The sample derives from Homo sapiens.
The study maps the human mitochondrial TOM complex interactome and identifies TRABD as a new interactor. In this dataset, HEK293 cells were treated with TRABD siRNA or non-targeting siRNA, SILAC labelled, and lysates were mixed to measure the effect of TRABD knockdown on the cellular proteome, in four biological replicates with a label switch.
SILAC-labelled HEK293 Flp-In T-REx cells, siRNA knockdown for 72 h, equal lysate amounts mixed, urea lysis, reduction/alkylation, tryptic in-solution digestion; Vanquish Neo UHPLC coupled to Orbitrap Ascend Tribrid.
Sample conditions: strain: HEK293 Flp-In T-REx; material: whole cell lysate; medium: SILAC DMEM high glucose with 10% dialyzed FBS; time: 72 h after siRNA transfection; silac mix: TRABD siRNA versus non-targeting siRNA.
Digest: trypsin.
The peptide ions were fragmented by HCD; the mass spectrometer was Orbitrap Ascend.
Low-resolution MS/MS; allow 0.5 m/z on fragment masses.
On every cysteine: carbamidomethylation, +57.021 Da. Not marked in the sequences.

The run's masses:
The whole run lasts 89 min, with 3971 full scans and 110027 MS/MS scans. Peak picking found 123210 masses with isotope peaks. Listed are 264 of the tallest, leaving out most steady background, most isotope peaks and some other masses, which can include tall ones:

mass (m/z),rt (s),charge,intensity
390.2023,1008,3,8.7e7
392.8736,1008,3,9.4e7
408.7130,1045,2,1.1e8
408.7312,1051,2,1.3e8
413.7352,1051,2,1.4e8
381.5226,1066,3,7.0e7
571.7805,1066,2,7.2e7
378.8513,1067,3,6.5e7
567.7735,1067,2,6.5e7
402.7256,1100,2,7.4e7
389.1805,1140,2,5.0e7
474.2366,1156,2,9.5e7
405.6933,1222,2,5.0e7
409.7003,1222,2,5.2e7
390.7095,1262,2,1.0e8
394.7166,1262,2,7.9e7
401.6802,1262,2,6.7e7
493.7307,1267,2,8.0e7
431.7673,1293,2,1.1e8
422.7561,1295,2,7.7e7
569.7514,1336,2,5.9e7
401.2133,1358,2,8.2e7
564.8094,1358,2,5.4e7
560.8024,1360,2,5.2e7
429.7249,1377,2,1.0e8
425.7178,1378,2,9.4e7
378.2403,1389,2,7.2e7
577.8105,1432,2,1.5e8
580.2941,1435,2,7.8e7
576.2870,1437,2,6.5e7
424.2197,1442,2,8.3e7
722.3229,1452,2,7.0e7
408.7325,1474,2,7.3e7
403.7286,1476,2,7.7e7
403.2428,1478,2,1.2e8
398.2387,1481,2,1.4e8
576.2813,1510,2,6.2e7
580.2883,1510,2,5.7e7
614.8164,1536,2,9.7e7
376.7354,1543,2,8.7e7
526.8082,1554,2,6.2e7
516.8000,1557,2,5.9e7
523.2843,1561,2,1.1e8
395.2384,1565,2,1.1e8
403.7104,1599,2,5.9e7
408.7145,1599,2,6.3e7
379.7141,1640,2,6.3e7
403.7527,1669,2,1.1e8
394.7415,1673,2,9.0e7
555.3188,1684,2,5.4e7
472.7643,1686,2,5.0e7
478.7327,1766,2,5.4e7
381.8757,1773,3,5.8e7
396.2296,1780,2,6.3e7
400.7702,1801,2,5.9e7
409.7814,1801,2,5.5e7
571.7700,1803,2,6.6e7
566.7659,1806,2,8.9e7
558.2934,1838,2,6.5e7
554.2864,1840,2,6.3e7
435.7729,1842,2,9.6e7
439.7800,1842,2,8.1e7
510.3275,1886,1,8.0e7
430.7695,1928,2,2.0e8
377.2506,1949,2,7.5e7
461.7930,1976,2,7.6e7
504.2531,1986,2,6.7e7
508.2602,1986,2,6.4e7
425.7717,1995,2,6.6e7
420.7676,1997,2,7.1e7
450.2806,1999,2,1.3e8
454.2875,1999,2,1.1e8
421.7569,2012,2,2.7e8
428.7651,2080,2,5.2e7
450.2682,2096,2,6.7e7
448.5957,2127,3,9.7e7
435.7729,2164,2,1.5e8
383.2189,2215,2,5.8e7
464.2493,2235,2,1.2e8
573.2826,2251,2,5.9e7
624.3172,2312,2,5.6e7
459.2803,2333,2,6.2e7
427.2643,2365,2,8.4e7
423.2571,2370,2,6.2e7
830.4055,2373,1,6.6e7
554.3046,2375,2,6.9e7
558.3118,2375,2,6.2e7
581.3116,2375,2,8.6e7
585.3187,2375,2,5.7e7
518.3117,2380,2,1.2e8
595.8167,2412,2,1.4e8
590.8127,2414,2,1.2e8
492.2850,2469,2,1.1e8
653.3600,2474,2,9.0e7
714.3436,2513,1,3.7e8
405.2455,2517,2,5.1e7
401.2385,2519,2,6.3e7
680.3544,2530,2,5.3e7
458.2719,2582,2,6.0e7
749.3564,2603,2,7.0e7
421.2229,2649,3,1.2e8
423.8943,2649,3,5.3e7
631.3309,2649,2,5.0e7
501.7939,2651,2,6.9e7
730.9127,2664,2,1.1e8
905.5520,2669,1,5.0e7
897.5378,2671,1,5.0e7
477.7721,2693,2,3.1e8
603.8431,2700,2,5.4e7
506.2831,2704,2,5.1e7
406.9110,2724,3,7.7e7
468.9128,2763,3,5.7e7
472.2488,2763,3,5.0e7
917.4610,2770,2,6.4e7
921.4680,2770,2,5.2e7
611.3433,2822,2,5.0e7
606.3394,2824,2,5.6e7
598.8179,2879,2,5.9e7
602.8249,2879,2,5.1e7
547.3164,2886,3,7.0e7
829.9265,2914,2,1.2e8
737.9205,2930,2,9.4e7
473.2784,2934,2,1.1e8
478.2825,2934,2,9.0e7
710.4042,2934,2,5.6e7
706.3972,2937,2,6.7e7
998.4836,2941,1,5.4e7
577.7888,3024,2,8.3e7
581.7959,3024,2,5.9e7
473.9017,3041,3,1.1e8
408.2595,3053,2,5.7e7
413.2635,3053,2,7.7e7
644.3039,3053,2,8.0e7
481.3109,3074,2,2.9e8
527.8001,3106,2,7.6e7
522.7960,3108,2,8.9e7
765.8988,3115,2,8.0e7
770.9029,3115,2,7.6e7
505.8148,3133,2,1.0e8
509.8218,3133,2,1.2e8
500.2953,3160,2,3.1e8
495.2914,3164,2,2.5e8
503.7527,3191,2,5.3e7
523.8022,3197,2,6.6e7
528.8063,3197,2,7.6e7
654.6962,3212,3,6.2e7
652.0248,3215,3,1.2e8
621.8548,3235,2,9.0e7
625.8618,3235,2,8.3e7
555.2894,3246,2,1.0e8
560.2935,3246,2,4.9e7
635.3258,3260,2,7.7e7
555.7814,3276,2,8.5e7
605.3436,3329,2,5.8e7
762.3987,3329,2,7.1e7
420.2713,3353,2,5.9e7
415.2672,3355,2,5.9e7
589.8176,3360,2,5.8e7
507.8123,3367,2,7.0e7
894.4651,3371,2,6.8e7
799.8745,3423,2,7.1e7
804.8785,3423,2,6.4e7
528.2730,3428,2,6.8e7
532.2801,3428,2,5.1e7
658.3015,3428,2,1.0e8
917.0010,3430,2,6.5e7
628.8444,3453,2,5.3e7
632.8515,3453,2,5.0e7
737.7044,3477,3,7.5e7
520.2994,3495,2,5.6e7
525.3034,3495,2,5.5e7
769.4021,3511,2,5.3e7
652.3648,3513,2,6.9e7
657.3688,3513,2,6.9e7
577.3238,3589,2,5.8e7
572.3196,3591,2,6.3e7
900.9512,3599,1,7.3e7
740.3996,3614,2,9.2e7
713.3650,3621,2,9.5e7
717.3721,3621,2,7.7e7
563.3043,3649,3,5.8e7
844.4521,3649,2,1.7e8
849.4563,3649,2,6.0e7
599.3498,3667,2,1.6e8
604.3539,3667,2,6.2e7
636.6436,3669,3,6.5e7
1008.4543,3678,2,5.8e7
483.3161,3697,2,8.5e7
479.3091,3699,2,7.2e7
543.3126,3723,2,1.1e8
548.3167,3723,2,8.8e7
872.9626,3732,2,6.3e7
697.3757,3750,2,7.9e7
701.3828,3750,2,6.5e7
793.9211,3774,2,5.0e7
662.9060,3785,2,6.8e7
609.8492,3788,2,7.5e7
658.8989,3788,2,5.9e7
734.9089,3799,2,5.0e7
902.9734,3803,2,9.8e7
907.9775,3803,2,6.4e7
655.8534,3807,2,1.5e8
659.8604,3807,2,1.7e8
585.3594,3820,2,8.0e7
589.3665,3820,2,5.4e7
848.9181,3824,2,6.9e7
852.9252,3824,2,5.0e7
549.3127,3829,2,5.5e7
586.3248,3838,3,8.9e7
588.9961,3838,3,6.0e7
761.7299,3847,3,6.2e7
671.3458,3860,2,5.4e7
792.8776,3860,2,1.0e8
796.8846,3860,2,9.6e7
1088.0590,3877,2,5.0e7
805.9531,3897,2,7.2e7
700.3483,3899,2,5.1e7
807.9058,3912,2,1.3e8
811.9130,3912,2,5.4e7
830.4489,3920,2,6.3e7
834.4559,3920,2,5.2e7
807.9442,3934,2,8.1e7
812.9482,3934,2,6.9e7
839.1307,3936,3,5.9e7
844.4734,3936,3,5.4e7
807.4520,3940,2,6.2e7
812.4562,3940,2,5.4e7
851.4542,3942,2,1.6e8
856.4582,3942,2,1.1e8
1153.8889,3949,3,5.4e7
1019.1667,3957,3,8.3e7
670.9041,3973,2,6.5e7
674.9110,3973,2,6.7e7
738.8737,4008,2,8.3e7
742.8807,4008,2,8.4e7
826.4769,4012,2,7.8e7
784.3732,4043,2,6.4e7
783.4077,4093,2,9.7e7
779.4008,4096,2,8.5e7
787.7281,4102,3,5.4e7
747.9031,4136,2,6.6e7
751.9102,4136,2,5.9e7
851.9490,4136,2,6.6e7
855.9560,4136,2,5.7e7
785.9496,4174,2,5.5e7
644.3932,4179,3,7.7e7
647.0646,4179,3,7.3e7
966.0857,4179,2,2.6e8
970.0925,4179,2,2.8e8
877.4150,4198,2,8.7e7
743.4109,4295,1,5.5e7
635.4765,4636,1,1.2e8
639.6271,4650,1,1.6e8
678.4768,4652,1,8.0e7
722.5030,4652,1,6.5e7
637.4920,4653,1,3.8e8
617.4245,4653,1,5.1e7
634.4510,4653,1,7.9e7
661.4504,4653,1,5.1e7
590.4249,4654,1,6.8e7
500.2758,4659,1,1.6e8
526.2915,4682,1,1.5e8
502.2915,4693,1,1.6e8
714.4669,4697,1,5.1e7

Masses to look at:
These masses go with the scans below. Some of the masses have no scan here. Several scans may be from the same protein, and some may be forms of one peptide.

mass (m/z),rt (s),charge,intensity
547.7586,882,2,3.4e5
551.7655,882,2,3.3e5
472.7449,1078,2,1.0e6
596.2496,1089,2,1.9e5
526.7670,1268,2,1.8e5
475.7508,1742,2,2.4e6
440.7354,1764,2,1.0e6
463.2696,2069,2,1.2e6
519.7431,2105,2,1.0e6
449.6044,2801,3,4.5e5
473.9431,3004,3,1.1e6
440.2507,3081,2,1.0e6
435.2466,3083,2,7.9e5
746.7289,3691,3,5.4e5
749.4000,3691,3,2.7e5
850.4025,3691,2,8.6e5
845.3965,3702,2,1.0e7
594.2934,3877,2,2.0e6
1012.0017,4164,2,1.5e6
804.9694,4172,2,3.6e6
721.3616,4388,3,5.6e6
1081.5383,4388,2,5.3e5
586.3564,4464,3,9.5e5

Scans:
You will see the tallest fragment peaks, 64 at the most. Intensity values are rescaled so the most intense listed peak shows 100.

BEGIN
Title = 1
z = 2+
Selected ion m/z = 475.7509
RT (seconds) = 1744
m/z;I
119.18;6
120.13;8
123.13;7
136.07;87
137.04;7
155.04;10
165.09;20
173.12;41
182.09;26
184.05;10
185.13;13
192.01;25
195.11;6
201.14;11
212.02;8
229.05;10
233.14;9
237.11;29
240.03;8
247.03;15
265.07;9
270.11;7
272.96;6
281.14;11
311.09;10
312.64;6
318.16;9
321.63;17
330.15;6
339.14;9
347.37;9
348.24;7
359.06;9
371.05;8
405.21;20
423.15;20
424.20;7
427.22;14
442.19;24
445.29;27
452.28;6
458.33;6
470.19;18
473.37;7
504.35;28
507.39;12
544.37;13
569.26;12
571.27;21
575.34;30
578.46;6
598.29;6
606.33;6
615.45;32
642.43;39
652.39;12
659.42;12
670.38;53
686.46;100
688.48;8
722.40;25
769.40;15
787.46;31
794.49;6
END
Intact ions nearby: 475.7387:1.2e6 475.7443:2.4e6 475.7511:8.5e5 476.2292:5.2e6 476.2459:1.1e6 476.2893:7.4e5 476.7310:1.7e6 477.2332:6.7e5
Annotation: 185.13 [y(1) +R[Label:13C(6)15N(4)]] | 348.24 [y(2) +Y] | 445.29 [y(3) +P] | 544.37 [y(4) +V] | 615.45 [y(5) +A] | 686.46 [y(6) +A] | 787.46 [y(7) +T] | 265.07 [b(2) +YT] | 330.15 [y(2)-H2O] | 427.22 [y(3)-H2O] | 598.29 [y(5)-NH3] | 318.16 [b(3)-H2O] | 237.11 [a(2)]
Best candidate: YTAAVPYR[Label:13C(6)15N(4)] (prob. 99%)

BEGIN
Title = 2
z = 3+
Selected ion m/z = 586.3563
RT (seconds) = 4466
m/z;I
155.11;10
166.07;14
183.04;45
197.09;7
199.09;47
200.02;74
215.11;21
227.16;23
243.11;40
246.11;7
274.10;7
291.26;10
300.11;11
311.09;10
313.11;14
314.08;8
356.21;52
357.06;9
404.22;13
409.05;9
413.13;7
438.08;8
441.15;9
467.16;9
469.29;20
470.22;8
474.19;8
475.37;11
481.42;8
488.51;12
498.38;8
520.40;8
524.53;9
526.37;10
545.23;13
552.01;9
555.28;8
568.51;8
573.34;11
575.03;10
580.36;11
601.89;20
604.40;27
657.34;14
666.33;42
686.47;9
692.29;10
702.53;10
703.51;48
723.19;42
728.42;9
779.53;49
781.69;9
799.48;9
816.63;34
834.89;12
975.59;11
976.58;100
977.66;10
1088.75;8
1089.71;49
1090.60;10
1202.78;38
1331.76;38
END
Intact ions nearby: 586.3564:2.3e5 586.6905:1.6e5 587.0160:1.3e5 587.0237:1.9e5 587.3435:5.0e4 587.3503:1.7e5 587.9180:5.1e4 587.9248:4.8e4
Annotation: 155.11 [y(1) +K[Label:13C(6)15N(2)]] | 291.26 [y(2) +K[Label:13C(6)15N(2)]] | 404.22 [y(3) +L] | 475.37 [y(4) +A] | 604.40 [y(5) +E] | 703.51 [y(6) +V] | 816.63 [y(7) +I] | 409.05 [y(7)(2+)] | 976.58 [y(8) +C] | 1089.71 [y(9) +L] | 545.23 [y(9)(2+)] | 1202.78 [y(10) +L] | 601.89 [y(10)(2+)] | 1331.76 [y(11) +E] | 666.33 [y(11)(2+)] | 723.19 [y(12)(2+) +I] | 779.53 [y(13)(2+) +I] | 520.40 [y(13)(3+)] | 200.02 [b(2) +AQ] | 313.11 [b(3) +I] | 555.28 [b(5) +IE] | 274.10 [y(2)-NH3] | 686.47 [y(6)-NH3] | 799.48 [y(7)-NH3] | 183.04 [b(2)-NH3] | 568.51 [b(10)-H2O(2+)] | 580.36 [parent-H2O(3+)] | 977.66 [y(8) M+1] | 1090.60 [y(9) M+1]
Best candidate: AQIIELLCIVEALK[Label:13C(6)15N(2)]K[Label:13C(6)15N(2)] (prob. 99%)

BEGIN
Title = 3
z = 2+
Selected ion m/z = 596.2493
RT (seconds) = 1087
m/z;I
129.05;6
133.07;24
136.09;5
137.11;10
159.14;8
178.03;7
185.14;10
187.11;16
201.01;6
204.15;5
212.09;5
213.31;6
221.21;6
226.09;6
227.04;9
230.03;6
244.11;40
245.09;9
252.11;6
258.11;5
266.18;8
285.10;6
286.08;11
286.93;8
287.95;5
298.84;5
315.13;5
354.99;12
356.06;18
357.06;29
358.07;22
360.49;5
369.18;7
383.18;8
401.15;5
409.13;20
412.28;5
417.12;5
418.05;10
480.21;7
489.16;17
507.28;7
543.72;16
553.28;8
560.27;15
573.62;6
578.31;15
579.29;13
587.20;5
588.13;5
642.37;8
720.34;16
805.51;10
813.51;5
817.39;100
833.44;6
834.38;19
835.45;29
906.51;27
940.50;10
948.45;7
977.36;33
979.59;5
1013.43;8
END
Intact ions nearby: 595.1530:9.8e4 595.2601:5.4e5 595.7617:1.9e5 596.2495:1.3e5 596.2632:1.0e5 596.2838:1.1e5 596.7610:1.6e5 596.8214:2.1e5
Annotation: 185.14 [y(1) +R[Label:13C(6)15N(4)]] | 286.08 [y(2) +T] | 560.27 [y(4) +CN] | 720.34 [y(5) +C] | 817.39 [y(6) +P] | 409.13 [y(6)(2+)] | 977.36 [y(7) +C] | 489.16 [y(7)(2+)] | 383.18 [y(3)-NH3] | 187.11 [a(2)]
Best candidate: LTCPCCNTR[Label:13C(6)15N(4)] (prob. 99%)

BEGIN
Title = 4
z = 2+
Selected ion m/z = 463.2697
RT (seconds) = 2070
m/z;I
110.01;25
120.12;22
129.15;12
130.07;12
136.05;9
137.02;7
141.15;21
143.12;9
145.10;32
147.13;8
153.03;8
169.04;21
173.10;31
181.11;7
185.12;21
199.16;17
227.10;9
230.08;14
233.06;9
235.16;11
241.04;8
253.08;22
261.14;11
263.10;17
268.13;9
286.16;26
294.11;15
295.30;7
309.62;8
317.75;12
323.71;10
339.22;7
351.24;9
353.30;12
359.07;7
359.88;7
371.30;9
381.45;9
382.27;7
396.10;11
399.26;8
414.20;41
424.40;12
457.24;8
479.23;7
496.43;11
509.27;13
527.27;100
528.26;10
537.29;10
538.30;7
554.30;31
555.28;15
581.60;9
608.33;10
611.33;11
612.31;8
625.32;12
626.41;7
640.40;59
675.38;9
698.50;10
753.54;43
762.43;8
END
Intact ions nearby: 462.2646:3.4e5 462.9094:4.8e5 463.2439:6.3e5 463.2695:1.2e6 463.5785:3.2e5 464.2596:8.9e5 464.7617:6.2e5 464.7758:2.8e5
Annotation: 185.12 [y(1) +R[Label:13C(6)15N(4)]] | 414.20 [y(4) +GGD] | 527.27 [y(5) +L] | 640.40 [y(6) +I] | 753.54 [y(7) +L] | 173.10 [b(2) +TA] | 286.16 [b(3) +L] | 399.26 [b(4) +I] | 626.41 [b(7) +LGG] | 339.22 [y(3)-H2O] | 509.27 [y(5)-H2O] | 268.13 [b(3)-H2O] | 608.33 [b(7)-H2O] | 145.10 [a(2)] | 528.26 [y(5) M+1]
Best candidate: TALILGGDR[Label:13C(6)15N(4)] (prob. 99%)

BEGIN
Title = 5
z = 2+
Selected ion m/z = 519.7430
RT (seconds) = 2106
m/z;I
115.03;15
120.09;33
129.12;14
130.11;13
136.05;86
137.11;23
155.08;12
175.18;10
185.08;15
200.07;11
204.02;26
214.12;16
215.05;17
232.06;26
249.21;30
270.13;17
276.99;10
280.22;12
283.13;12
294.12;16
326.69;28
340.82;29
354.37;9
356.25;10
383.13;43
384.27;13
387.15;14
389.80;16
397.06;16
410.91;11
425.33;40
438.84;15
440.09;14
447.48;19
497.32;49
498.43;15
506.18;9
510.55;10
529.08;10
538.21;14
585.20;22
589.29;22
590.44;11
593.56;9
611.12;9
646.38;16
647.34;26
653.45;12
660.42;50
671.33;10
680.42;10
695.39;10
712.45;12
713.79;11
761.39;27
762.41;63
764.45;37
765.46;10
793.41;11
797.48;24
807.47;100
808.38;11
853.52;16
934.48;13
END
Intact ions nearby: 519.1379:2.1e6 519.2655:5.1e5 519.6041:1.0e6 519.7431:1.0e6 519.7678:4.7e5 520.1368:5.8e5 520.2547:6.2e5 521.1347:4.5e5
Annotation: 155.08 [y(1) +K[Label:13C(6)15N(2)]] | 270.13 [y(2) +D] | 383.13 [y(3) +L] | 497.32 [y(4) +N] | 249.21 [y(4)(2+)] | 660.42 [y(5) +Y] | 807.47 [y(6) +F] | 232.06 [b(2) +AC] | 214.12 [b(2)-H2O] | 204.02 [a(2)] | 120.09 [immonium F] | 136.05 [immonium Y] | 384.27 [y(3) M+1] | 498.43 [y(4) M+1] | 808.38 [y(6) M+1]
Best candidate: ACFYNLDK[Label:13C(6)15N(2)] (prob. 99%)

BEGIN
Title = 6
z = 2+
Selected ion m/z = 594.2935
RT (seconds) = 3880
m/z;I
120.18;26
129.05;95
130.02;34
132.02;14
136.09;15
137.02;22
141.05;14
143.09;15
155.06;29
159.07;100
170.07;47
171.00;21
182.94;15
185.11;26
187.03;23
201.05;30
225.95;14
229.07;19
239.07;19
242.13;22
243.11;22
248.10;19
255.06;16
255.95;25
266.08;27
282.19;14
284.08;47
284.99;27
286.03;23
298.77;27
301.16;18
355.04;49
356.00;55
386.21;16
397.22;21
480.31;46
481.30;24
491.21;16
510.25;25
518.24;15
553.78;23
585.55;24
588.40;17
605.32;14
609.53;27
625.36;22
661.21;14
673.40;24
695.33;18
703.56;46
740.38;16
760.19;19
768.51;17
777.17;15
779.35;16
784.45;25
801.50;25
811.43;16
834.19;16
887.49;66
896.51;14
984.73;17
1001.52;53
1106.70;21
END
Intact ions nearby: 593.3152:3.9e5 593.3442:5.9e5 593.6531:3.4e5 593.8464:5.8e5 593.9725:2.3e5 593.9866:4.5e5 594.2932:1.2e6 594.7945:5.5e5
Annotation: 155.06 [y(1) +K[Label:13C(6)15N(2)]] | 284.08 [y(2) +E] | 397.22 [y(3) +L] | 510.25 [y(4) +L] | 625.36 [y(5) +D] | 740.38 [y(6) +D] | 887.49 [y(7) +F] | 1001.52 [y(8) +N] | 301.16 [b(2) +WN] | 137.02 [y(1)-H2O] | 266.08 [y(2)-H2O] | 661.21 [b(5)-NH3]
Best candidate: WNFDDLLEK[Label:13C(6)15N(2)] (prob. 99%)

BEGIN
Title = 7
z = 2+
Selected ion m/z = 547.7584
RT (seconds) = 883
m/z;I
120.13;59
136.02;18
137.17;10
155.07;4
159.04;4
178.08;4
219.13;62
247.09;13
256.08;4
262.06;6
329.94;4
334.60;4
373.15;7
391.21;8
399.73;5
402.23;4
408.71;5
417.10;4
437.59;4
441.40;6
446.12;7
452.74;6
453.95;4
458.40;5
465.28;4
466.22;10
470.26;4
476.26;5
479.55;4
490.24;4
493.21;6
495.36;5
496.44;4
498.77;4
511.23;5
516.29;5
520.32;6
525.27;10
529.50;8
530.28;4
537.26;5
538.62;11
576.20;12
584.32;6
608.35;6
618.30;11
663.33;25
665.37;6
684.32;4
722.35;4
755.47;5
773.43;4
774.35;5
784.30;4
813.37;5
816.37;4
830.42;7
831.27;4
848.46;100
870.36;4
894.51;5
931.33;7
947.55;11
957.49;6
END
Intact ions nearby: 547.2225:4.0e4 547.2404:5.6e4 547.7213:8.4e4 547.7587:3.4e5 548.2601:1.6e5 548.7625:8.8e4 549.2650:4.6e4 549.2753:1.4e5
Annotation: 262.06 [y(2) +DK] | 391.21 [y(3) +E] | 663.33 [y(6) +SGQ] | 848.46 [y(8) +GQ] | 947.55 [y(9) +V] | 247.09 [b(2) +FV] | 373.15 [y(3)-H2O] | 773.43 [y(7)-H2O] | 774.35 [y(7)-NH3] | 830.42 [y(8)-H2O] | 816.37 [b(8)-NH3] | 931.33 [b(9)-NH3] | 219.13 [a(2)] | 576.20 [y(5) or b(6)] | 538.62 [parent-H2O(2+)] | 831.27 [y(8)-H2O M+1]
Best candidate: FVGQSGQEDK (prob. 99%)

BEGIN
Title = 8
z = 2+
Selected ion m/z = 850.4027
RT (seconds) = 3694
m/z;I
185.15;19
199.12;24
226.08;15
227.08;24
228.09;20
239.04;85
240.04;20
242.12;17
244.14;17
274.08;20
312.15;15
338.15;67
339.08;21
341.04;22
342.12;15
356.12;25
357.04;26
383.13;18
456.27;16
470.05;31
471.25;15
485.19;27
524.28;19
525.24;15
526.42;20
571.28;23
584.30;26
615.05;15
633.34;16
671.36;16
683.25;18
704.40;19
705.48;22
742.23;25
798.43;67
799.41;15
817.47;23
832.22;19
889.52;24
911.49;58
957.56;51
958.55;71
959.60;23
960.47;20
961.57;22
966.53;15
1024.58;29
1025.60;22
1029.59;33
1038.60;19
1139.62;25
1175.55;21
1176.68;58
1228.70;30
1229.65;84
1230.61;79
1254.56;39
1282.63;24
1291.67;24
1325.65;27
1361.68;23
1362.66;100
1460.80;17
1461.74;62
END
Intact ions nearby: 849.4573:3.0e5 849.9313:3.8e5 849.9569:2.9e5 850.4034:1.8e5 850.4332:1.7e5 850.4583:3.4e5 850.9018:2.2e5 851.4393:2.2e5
Annotation: 185.15 [y(1) +R[Label:13C(6)15N(4)]] | 356.12 [y(3) +GN] | 485.19 [y(4) +E] | 584.30 [y(5) +V] | 683.25 [y(6) +V] | 798.43 [y(7) +D] | 911.49 [y(8) +I] | 456.27 [y(8)(2+)] | 1024.58 [y(9) +L] | 1139.62 [y(10) +D] | 1254.56 [y(11) +D] | 1325.65 [y(12) +A] | 274.08 [b(3) +SDA] | 338.15 [y(3)-H2O] | 357.04 [b(4)-H2O] | 799.41 [y(7) M+1] | 1025.60 [y(9) M+1]
Best candidate: SDATADDLIDVVEGNR[Label:13C(6)15N(4)] (prob. 99%)

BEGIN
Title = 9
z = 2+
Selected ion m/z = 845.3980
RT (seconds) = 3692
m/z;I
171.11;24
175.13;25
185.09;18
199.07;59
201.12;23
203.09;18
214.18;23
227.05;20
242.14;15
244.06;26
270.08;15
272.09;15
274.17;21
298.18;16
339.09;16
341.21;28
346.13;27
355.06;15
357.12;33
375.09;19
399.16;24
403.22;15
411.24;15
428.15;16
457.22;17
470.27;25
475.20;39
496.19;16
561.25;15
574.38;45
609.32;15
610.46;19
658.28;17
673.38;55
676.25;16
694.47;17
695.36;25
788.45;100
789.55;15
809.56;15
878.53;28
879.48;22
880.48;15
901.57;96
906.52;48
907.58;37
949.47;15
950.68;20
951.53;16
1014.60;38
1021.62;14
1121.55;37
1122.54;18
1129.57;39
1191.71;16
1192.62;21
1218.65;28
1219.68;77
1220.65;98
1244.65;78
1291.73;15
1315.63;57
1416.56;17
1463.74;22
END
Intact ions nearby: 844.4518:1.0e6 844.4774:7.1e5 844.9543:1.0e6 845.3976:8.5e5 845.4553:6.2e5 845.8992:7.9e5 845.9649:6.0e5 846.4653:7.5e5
Against scan 8, this peptide measures about 10.01 Da lighter. The peaks in common include that scan's b(3). Shifted by that mass: that scan's y(3) to 346.13, y(4) to 475.20, y(5) to 574.38, y(6) to 673.38, y(7) to 788.45.
Annotation: 346.13 [y(3) +GNR] | 475.20 [y(4) +E] | 574.38 [y(5) +V] | 673.38 [y(6) +V] | 788.45 [y(7) +D] | 901.57 [y(8) +I] | 1014.60 [y(9) +L] | 1129.57 [y(10) +D] | 1244.65 [y(11) +D] | 1315.63 [y(12) +A] | 1416.56 [y(13) +T] | 203.09 [b(2) +SD] | 274.17 [b(3) +A] | 375.09 [b(4) +T] | 561.25 [b(6) +AD] | 676.25 [b(7) +D] | 457.22 [y(4)-H2O] | 185.09 [b(2)-H2O] | 357.12 [b(4)-H2O] | 428.15 [b(5)-H2O] | 658.28 [b(7)-H2O] | 175.13 [y(1) or a(2)] | 789.55 [y(7) M+1]
Best candidate: SDATADDLIDVVEGNR (prob. 99%)

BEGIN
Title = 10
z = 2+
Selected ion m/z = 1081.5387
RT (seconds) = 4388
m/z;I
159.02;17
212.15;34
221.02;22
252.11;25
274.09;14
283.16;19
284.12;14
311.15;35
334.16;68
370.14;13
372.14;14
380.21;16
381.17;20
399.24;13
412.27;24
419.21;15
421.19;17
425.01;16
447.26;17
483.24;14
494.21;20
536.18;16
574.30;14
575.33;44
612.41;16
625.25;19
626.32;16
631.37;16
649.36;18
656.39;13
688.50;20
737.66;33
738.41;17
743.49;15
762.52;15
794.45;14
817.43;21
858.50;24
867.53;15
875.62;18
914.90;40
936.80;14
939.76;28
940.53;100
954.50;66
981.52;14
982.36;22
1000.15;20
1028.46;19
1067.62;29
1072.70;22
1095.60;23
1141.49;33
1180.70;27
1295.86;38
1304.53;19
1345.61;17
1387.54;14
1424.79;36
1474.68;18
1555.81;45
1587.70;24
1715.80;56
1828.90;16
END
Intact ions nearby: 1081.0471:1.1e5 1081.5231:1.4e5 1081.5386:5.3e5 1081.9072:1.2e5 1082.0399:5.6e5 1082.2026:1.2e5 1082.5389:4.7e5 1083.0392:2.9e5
Annotation: 212.15 [y(2) +GK[Label:13C(6)15N(2)]] | 311.15 [y(3) +V] | 412.27 [y(4) +T] | 575.33 [y(5) +Y] | 688.50 [y(6) +I] | 817.43 [y(7) +E] | 954.50 [y(8) +H] | 1067.62 [y(9) +I] | 1180.70 [y(10) +L] | 1295.86 [y(11) +D] | 1424.79 [y(12) +E] | 1555.81 [y(13) +M] | 1715.80 [y(14) +C] | 858.50 [y(14)(2+)] | 1828.90 [y(15) +I] | 914.90 [y(15)(2+)] | 1000.15 [y(17)(2+) +GI] | 221.02 [b(2) +YG] | 334.16 [b(3) +I] | 447.26 [b(4) +I] | 738.41 [b(6) +CM] | 982.36 [b(8) +ED] | 1095.60 [b(9) +L] | 1345.61 [b(11) +IH] | 1474.68 [b(12) +E] | 1587.70 [b(13) +I] | 794.45 [b(13)(2+)] | 419.21 [a(4)] | 1072.70 [parent-H2O(2+)]
Best candidate: YGIICMEDLIHEIYTVGK[Label:13C(6)15N(2)] (prob. 99%)

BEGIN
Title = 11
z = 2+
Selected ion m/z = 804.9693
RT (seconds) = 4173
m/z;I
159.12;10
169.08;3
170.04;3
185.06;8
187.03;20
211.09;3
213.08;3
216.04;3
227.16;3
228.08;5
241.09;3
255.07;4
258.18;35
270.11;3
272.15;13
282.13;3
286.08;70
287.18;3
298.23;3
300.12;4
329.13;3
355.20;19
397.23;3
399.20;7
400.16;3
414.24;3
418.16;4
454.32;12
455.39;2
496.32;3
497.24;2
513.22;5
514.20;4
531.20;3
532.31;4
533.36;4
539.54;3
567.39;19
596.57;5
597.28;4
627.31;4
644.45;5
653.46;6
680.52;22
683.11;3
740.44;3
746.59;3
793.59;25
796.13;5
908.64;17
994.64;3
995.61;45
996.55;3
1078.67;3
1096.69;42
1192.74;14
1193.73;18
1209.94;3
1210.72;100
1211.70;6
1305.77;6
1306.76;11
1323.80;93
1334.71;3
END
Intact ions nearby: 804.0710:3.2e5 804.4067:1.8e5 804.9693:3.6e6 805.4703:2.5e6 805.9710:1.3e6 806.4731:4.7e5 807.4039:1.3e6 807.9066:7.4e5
Annotation: 185.06 [y(1) +R[Label:13C(6)15N(4)]] | 298.23 [y(2) +L] | 355.20 [y(3) +G] | 454.32 [y(4) +V] | 567.39 [y(5) +L] | 680.52 [y(6) +I] | 793.59 [y(7) +I] | 908.64 [y(8) +D] | 995.61 [y(9) +S] | 1096.69 [y(10) +T] | 1210.72 [y(11) +N] | 1323.80 [y(12) +I] | 286.08 [b(2) +VW] | 399.20 [b(3) +I] | 513.22 [b(4) +N] | 1078.67 [y(10)-H2O] | 1192.74 [y(11)-H2O] | 1193.73 [y(11)-NH3] | 1305.77 [y(12)-H2O] | 1306.76 [y(12)-NH3] | 496.32 [b(4)-NH3] | 597.28 [b(5)-NH3] | 258.18 [a(2)] | 796.13 [parent-H2O(2+)] | 159.12 [immonium W] | 455.39 [y(4) M+1] | 996.55 [y(9) M+1] | 1211.70 [y(11) M+1]
Best candidate: VWINTSDIILVGLR[Label:13C(6)15N(4)] (prob. 98%)

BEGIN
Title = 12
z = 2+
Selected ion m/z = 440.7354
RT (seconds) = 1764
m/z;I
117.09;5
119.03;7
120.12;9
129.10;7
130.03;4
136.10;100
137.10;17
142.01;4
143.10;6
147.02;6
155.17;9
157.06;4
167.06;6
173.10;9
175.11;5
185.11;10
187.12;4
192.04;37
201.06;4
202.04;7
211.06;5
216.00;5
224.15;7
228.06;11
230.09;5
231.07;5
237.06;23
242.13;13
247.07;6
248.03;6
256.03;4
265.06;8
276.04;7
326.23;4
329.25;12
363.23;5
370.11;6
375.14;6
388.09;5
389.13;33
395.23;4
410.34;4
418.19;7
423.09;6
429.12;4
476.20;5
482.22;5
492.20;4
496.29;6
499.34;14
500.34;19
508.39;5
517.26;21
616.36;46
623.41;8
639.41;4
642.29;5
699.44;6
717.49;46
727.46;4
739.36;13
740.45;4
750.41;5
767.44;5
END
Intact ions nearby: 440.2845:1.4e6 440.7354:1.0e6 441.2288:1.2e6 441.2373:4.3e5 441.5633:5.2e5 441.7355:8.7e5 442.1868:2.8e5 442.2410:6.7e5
Annotation: 155.17 [y(1) +K[Label:13C(6)15N(2)]] | 242.13 [y(2) +S] | 389.13 [y(3) +F] | 517.26 [y(4) +Q] | 616.36 [y(5) +V] | 717.49 [y(6) +T] | 265.06 [b(2) +YT] | 492.20 [b(4) +VQ] | 639.41 [b(5) +F] | 224.15 [y(2)-H2O] | 499.34 [y(4)-H2O] | 699.44 [y(6)-H2O] | 247.07 [b(2)-H2O] | 237.06 [a(2)] | 120.12 [immonium F]
Best candidate: YTVQFSK[Label:13C(6)15N(2)] (prob. 99%)

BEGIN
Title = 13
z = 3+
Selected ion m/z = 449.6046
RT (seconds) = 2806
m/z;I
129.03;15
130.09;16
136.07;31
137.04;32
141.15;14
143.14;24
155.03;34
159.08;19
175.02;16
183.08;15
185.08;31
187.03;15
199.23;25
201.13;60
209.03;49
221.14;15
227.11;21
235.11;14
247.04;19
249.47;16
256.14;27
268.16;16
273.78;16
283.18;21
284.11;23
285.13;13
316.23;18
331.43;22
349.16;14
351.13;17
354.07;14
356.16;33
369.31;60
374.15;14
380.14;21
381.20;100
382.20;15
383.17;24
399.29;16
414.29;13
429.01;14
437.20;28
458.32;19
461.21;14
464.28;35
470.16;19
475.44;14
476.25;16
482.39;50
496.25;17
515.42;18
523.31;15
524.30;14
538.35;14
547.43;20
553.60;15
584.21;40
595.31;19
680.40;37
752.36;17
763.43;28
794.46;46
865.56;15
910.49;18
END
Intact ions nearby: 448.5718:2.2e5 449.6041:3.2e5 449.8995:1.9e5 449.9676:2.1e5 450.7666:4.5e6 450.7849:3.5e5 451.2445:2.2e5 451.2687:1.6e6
Annotation: 185.08 [y(1) +R[Label:13C(6)15N(4)]] | 256.14 [y(2) +A] | 369.31 [y(3) +I] | 482.39 [y(4) +L] | 464.28 [b(4)] | 283.18 [b(5)(2+) +T] | 680.40 [b(6) +D] | 794.46 [b(7) +N] | 865.56 [b(8) +A]
Best candidate: R[Label:13C(6)15N(4)]IALTDNALIAR[Label:13C(6)15N(4)] (prob. 99%)

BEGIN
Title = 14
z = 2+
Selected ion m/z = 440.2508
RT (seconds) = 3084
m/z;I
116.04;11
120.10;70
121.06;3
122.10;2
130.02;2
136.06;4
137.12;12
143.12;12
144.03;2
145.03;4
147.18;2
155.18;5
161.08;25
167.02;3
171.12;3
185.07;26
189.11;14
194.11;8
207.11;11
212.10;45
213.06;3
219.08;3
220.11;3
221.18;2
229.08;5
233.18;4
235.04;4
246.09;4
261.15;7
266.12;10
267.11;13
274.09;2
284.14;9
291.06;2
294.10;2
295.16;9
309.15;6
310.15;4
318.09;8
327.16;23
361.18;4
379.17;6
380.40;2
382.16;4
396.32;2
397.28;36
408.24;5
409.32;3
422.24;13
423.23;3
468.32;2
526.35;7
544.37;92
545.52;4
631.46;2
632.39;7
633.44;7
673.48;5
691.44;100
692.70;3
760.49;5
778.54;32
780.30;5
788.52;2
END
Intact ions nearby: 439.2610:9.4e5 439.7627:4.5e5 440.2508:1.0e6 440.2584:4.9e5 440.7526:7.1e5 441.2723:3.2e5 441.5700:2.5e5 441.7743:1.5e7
Annotation: 185.07 [y(1) +R[Label:13C(6)15N(4)]] | 284.14 [y(2) +V] | 397.28 [y(3) +L] | 544.37 [y(4) +F] | 691.44 [y(5) +F] | 778.54 [y(6) +S] | 189.11 [b(2) +TS] | 266.12 [y(2)-H2O] | 267.11 [y(2)-NH3] | 526.35 [y(4)-H2O] | 760.49 [y(6)-H2O] | 171.12 [b(2)-H2O] | 318.09 [b(3)-H2O] | 161.08 [a(2)] | 120.10 [immonium F] | 545.52 [y(4) M+1]
Best candidate: TSFFLVR[Label:13C(6)15N(4)] (prob. 99%)

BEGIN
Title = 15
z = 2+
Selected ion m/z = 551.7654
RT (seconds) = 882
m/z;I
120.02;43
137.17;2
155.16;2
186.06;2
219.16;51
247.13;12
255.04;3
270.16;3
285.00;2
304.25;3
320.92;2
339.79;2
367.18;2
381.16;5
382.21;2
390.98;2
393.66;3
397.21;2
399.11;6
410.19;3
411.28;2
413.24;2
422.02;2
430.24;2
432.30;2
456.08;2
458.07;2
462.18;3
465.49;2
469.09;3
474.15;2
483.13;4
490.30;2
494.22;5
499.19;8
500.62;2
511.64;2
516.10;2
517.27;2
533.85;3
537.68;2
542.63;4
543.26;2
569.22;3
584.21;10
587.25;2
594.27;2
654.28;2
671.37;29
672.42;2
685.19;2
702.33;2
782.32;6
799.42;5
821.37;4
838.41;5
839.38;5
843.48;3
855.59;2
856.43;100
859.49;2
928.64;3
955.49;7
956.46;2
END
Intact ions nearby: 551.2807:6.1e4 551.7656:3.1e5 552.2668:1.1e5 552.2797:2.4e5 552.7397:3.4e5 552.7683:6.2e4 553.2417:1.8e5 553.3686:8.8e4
Relative to scan 7, this peptide measures about 8.01 Da heavier. Shared peaks include scan 7's b(2). Shifted by that mass: that scan's y(2) to 270.16, y(3) to 399.11, y(6) to 671.37, y(8) to 856.43, y(9) to 955.49.
Annotation: 155.16 [y(1) +K[Label:13C(6)15N(2)]] | 270.16 [y(2) +D] | 399.11 [y(3) +E] | 584.21 [y(5) +GQ] | 671.37 [y(6) +S] | 799.42 [y(7) +Q] | 856.43 [y(8) +G] | 955.49 [y(9) +V] | 247.13 [b(2) +FV] | 304.25 [b(3) +G] | 432.30 [b(4) +Q] | 137.17 [y(1)-H2O] | 381.16 [y(3)-H2O] | 654.28 [y(6)-NH3] | 782.32 [y(7)-NH3] | 838.41 [y(8)-H2O] | 839.38 [y(8)-NH3] | 219.16 [a(2)] | 672.42 [y(6) M+1] | 956.46 [y(9) M+1]
Best candidate: FVGQSGQEDK[Label:13C(6)15N(2)] (prob. 99%)

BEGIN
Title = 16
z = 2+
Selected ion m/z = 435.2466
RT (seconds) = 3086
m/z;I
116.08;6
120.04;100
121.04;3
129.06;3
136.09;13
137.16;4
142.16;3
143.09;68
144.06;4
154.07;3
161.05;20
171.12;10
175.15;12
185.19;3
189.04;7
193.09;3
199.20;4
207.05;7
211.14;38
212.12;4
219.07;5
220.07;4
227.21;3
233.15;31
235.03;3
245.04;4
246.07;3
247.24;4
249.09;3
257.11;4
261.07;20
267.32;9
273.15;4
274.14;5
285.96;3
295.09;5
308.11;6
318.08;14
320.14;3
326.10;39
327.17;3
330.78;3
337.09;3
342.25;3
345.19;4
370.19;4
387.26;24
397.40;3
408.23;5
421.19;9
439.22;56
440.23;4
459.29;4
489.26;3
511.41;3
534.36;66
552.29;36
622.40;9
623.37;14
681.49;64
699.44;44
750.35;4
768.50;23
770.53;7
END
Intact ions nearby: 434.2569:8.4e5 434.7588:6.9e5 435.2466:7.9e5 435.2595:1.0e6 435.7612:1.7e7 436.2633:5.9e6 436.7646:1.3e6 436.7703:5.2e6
Against scan 14, the neutral mass is about 10.01 Da lighter. Shared peaks include scan 14's b(2). Moved by the same mass: that scan's y(1) to 175.15, y(2) to 274.14, y(3) to 387.26, y(4) to 534.36, y(5) to 681.49.
Annotation: 175.15 [y(1) +R] | 274.14 [y(2) +V] | 387.26 [y(3) +L] | 534.36 [y(4) +F] | 681.49 [y(5) +F] | 768.50 [y(6) +S] | 189.04 [b(2) +TS] | 750.35 [y(6)-H2O] | 171.12 [b(2)-H2O] | 318.08 [b(3)-H2O] | 161.05 [a(2)] | 308.11 [a(3)] | 120.04 [immonium F]
Best candidate: TSFFLVR (prob. 99%)

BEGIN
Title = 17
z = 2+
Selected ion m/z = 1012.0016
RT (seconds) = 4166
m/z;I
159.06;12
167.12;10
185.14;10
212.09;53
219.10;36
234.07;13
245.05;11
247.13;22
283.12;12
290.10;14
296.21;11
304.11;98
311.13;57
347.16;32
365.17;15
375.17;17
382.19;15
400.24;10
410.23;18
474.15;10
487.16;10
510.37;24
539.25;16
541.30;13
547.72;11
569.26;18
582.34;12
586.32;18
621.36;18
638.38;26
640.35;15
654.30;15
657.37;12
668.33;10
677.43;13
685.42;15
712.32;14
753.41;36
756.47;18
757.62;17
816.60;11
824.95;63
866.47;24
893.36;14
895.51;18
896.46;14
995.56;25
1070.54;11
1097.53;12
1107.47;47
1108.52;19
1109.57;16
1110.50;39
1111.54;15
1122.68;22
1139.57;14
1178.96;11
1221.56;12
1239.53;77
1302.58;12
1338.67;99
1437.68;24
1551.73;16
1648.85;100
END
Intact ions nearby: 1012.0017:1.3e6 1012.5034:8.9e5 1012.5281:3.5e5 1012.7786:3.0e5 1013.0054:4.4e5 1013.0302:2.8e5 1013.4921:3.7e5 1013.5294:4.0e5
Annotation: 234.07 [y(2) +SK] | 347.16 [y(3) +L] | 510.37 [y(4) +Y] | 638.38 [y(5) +Q] | 753.41 [y(6) +D] | 866.47 [y(7) +I] | 995.56 [y(8) +E] | 1110.50 [y(9) +D] | 1239.53 [y(10) +E] | 1338.67 [y(11) +V] | 1437.68 [y(12) +V] | 1551.73 [y(13) +N] | 1648.85 [y(14) +P] | 824.95 [y(14)(2+)] | 247.13 [b(2) +VF] | 304.11 [b(3) +G] | 375.17 [b(4) +A] | 586.32 [b(6) +PN] | 685.42 [b(7) +V] | 621.36 [y(5)-NH3] | 1221.56 [y(10)-H2O] | 569.26 [b(6)-NH3] | 668.33 [b(7)-NH3] | 895.51 [b(9)-H2O] | 1139.57 [b(11)-H2O] | 219.10 [a(2)] | 657.37 [a(7)] | 756.47 [a(8)] | 1111.54 [y(9) M+1]
Best candidate: VFGAPNVVEDEIDQYLSK (prob. 99%)

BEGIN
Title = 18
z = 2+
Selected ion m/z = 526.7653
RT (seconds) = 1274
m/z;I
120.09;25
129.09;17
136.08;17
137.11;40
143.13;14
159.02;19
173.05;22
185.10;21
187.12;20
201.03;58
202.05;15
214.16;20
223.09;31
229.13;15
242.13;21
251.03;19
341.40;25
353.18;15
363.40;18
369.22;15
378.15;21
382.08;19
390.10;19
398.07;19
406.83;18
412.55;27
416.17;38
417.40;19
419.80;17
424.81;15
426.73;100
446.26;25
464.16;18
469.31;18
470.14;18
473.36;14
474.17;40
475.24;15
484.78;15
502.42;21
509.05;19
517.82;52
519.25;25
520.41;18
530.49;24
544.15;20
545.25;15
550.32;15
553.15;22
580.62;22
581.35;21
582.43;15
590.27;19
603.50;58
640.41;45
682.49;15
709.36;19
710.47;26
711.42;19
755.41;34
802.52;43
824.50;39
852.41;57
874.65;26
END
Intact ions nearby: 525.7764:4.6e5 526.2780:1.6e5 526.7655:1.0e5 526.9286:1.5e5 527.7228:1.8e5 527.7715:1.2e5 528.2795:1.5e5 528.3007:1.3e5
Annotation: 242.13 [y(2) +SK[Label:13C(6)15N(2)]] | 446.26 [y(4) +FG] | 640.41 [y(6) +GH] | 755.41 [y(7) +D] | 852.41 [y(8) +P] | 426.73 [y(8)(2+)] | 201.03 [b(2) +LS] | 137.11 [y(1)-H2O] | 173.05 [a(2)] | 378.15 [y(7)(2+) or b(7)(2+)] | 470.14 [b(5) or y(9)(2+)] | 517.82 [parent-H2O(2+)] | 120.09 [immonium F]
Best candidate: LSPDGHFGSK[Label:13C(6)15N(2)] (prob. 99%)

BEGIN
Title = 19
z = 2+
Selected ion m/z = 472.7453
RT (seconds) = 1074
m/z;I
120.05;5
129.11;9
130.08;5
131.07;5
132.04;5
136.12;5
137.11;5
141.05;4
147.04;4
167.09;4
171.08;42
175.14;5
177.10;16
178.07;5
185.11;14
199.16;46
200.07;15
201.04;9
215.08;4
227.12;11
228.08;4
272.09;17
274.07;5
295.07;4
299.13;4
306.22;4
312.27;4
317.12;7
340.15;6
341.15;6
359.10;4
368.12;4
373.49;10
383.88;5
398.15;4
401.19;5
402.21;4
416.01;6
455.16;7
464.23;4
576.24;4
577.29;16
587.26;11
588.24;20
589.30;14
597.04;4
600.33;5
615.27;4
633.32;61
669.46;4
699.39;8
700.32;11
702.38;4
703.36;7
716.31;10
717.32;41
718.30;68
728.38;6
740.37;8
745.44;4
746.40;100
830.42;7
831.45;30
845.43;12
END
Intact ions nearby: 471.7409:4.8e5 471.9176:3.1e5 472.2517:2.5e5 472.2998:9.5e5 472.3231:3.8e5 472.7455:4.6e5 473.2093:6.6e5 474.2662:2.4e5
Annotation: 185.11 [y(1) +R[Label:13C(6)15N(4)]] | 272.09 [y(2) +S] | 633.32 [y(6)] | 317.12 [y(6)(2+)] | 746.40 [y(7) +L] | 845.43 [y(8) +V] | 199.16 [b(2) +VV] | 312.27 [b(3) +L] | 167.09 [y(1)-H2O] | 398.15 [y(4)-H2O] | 615.27 [y(6)-H2O] | 728.38 [y(7)-H2O] | 171.08 [a(2)]
Best candidate: VVLCGGSSR[Label:13C(6)15N(4)] (prob. 99%)

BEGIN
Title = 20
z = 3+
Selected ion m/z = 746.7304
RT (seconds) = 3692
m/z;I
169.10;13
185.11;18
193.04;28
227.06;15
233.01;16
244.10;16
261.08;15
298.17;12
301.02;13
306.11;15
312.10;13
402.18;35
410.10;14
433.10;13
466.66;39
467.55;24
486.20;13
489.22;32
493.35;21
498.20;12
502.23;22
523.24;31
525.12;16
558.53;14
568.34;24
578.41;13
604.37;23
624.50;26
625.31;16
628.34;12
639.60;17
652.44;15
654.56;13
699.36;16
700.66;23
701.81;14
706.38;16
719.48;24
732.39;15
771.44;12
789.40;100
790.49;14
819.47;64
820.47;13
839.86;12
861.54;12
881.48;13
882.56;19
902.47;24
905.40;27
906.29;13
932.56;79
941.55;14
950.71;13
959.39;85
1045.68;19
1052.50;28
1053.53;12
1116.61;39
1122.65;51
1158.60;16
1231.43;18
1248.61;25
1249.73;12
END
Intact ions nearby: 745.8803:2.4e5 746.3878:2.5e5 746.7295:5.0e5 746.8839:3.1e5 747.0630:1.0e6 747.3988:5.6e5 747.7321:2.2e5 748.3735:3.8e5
Annotation: 402.18 [y(4)] | 489.22 [y(5) +S] | 604.37 [y(6) +D] | 732.39 [y(7) +Q] | 789.40 [y(8) +G] | 902.47 [y(9) +I] | 959.39 [y(10) +G] | 1122.65 [y(11) +Y] | 227.06 [b(2) +LI] | 493.35 [b(4) +HE] | 819.47 [b(8)] | 932.56 [b(9) +L] | 466.66 [b(9)(2+)] | 1045.68 [b(10) +L] | 523.24 [b(10)(2+)] | 1116.61 [b(11) +A] | 771.44 [y(8)-H2O] | 790.49 [y(8) M+1] | 820.47 [b(8) M+1]
Best candidate: LIHEPSAALLAYGIGQDSPTGK (prob. 99%)

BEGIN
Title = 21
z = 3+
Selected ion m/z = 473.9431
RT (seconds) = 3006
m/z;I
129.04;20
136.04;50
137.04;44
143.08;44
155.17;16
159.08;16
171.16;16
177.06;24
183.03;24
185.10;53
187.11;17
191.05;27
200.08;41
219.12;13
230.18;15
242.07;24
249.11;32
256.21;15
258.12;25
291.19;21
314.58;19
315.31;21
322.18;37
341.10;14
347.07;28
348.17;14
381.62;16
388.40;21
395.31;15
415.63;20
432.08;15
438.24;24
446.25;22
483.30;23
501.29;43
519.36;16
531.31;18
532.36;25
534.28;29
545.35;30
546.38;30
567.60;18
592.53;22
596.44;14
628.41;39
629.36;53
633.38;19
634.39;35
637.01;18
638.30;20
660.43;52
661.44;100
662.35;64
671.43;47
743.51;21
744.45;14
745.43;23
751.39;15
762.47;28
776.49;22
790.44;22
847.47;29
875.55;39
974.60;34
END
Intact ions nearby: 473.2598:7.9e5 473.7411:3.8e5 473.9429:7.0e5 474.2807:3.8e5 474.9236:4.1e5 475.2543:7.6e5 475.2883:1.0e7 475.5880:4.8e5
Annotation: 155.17 [y(1) +K[Label:13C(6)15N(2)]] | 291.19 [y(2) +K[Label:13C(6)15N(2)]] | 519.36 [y(4) +LD] | 634.39 [y(5) +D] | 762.47 [y(6) +Q] | 381.62 [y(6)(2+)] | 875.55 [y(7) +L] | 438.24 [y(7)(2+)] | 974.60 [y(8) +V] | 637.01 [y(11)(2+) +AQV] | 219.12 [b(2) +FA] | 446.25 [b(4) +QV] | 545.35 [b(5) +V] | 633.38 [b(11)(2+)] | 745.43 [y(6)-NH3] | 191.05 [a(2)]
Best candidate: FAQVVLQDLDK[Label:13C(6)15N(2)]K[Label:13C(6)15N(2)] (prob. 99%)

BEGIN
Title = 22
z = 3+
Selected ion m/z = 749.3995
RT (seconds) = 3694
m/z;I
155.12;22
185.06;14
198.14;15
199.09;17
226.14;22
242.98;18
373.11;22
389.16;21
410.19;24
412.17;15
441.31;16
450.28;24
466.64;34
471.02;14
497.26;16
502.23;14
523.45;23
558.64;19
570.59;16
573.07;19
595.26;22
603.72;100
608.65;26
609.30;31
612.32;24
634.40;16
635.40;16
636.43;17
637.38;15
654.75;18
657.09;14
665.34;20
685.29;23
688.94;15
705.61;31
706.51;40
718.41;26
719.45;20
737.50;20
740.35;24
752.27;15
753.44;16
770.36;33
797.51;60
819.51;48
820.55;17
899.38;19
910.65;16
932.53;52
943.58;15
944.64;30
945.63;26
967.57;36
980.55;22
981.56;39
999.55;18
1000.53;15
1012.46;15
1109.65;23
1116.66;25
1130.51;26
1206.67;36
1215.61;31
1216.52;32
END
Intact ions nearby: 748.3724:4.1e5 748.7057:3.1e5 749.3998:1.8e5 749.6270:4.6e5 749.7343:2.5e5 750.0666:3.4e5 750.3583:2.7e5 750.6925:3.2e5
Compared with scan 20, the neutral mass is about 8.01 Da heavier. The peaks in common include scan 20's b(8), b(9), b(9)(2+), b(10)(2+) and b(11). Shifted by that mass: scan 20's y(4) to 410.19, y(5) to 497.26, y(6) to 612.32, y(7) to 740.35, y(8) to 797.51.
Annotation: 155.12 [y(1) +K[Label:13C(6)15N(2)]] | 410.19 [y(4) +PTG] | 497.26 [y(5) +S] | 612.32 [y(6) +D] | 740.35 [y(7) +Q] | 797.51 [y(8) +G] | 1130.51 [y(11) +YGI] | 819.51 [b(8)] | 932.53 [b(9) +L] | 466.64 [b(9)(2+)] | 523.45 [b(10)(2+) +L] | 1116.66 [b(11) +A] | 595.26 [y(6)-NH3] | 910.65 [y(9) or b(18)-NH3(2+)] | 967.57 [y(10) or b(19)(2+)] | 820.55 [b(8) M+1]
Best candidate: LIHEPSAALLAYGIGQDSPTGK[Label:13C(6)15N(2)] (prob. 99%)

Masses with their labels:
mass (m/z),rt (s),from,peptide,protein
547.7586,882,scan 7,FVGQSGQEDK,DDX54
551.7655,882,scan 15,FVGQSGQEDK[Label:13C(6)15N(2)],DDX54
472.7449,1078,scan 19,VVLCGGSSR[Label:13C(6)15N(4)],HSPA14
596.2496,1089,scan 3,LTCPCCNTR[Label:13C(6)15N(4)],RNF40
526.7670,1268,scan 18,LSPDGHFGSK[Label:13C(6)15N(2)],NPLOC4
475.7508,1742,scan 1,YTAAVPYR[Label:13C(6)15N(4)],DHCR7
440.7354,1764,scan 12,YTVQFSK[Label:13C(6)15N(2)],CCAR1
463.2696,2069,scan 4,TALILGGDR[Label:13C(6)15N(4)],DDX54
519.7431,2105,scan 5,ACFYNLDK[Label:13C(6)15N(2)],RBM17
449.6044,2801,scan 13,R[Label:13C(6)15N(4)]IALTDNALIAR[Label:13C(6)15N(4)],RPL7
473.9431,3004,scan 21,FAQVVLQDLDK[Label:13C(6)15N(2)]K[Label:13C(6)15N(2)],HSPA14
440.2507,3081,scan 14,TSFFLVR[Label:13C(6)15N(4)],DDX54
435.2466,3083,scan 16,TSFFLVR,DDX54
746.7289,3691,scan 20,LIHEPSAALLAYGIGQDSPTGK,HSPA14
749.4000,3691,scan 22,LIHEPSAALLAYGIGQDSPTGK[Label:13C(6)15N(2)],HSPA14
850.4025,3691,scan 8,SDATADDLIDVVEGNR[Label:13C(6)15N(4)],DRG1
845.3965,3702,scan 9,SDATADDLIDVVEGNR,DRG1
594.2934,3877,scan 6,WNFDDLLEK[Label:13C(6)15N(2)],DRG1
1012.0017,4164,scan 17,VFGAPNVVEDEIDQYLSK,NPLOC4
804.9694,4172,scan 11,VWINTSDIILVGLR[Label:13C(6)15N(4)],EIF1AX (or a close relative)
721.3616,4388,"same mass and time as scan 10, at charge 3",YGIICMEDLIHEIYTVGK[Label:13C(6)15N(2)],RPL7
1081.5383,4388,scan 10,YGIICMEDLIHEIYTVGK[Label:13C(6)15N(2)],RPL7
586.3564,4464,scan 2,AQIIELLCIVEALK[Label:13C(6)15N(2)]K[Label:13C(6)15N(2)],CD2AP

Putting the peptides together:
- Scans 4, 7, 14, 15 and 16: 3 peptides of ATP-dependent RNA helicase DDX54 (DDX54, Q8TDD1). These scans cover residues 197-205, 313-319 and 739-748 of its 881 residues.
- Scans 6, 8 and 9: 2 peptides of Developmentally-regulated GTP-binding protein 1 (DRG1, Q9Y295). These scans cover residues 223-238 and 276-284 of its 367 residues.
- Scans 10 and 13: 2 peptides of Large ribosomal subunit protein uL30 (RPL7, P18124). These scans cover residues 166-177 and 182-199 of its 248 residues.
- Scans 17 and 18: 2 peptides of Nuclear protein localization protein 4 homolog (NPLOC4, Q8TAT6). These scans cover residues 99-116 and 357-366 of its 608 residues.
- Scans 19, 20, 21 and 22: 3 peptides of Heat shock 70 kDa protein 14 (HSPA14, Q0VDF9). These scans cover residues 169-190, 332-340 and 458-469 of its 509 residues.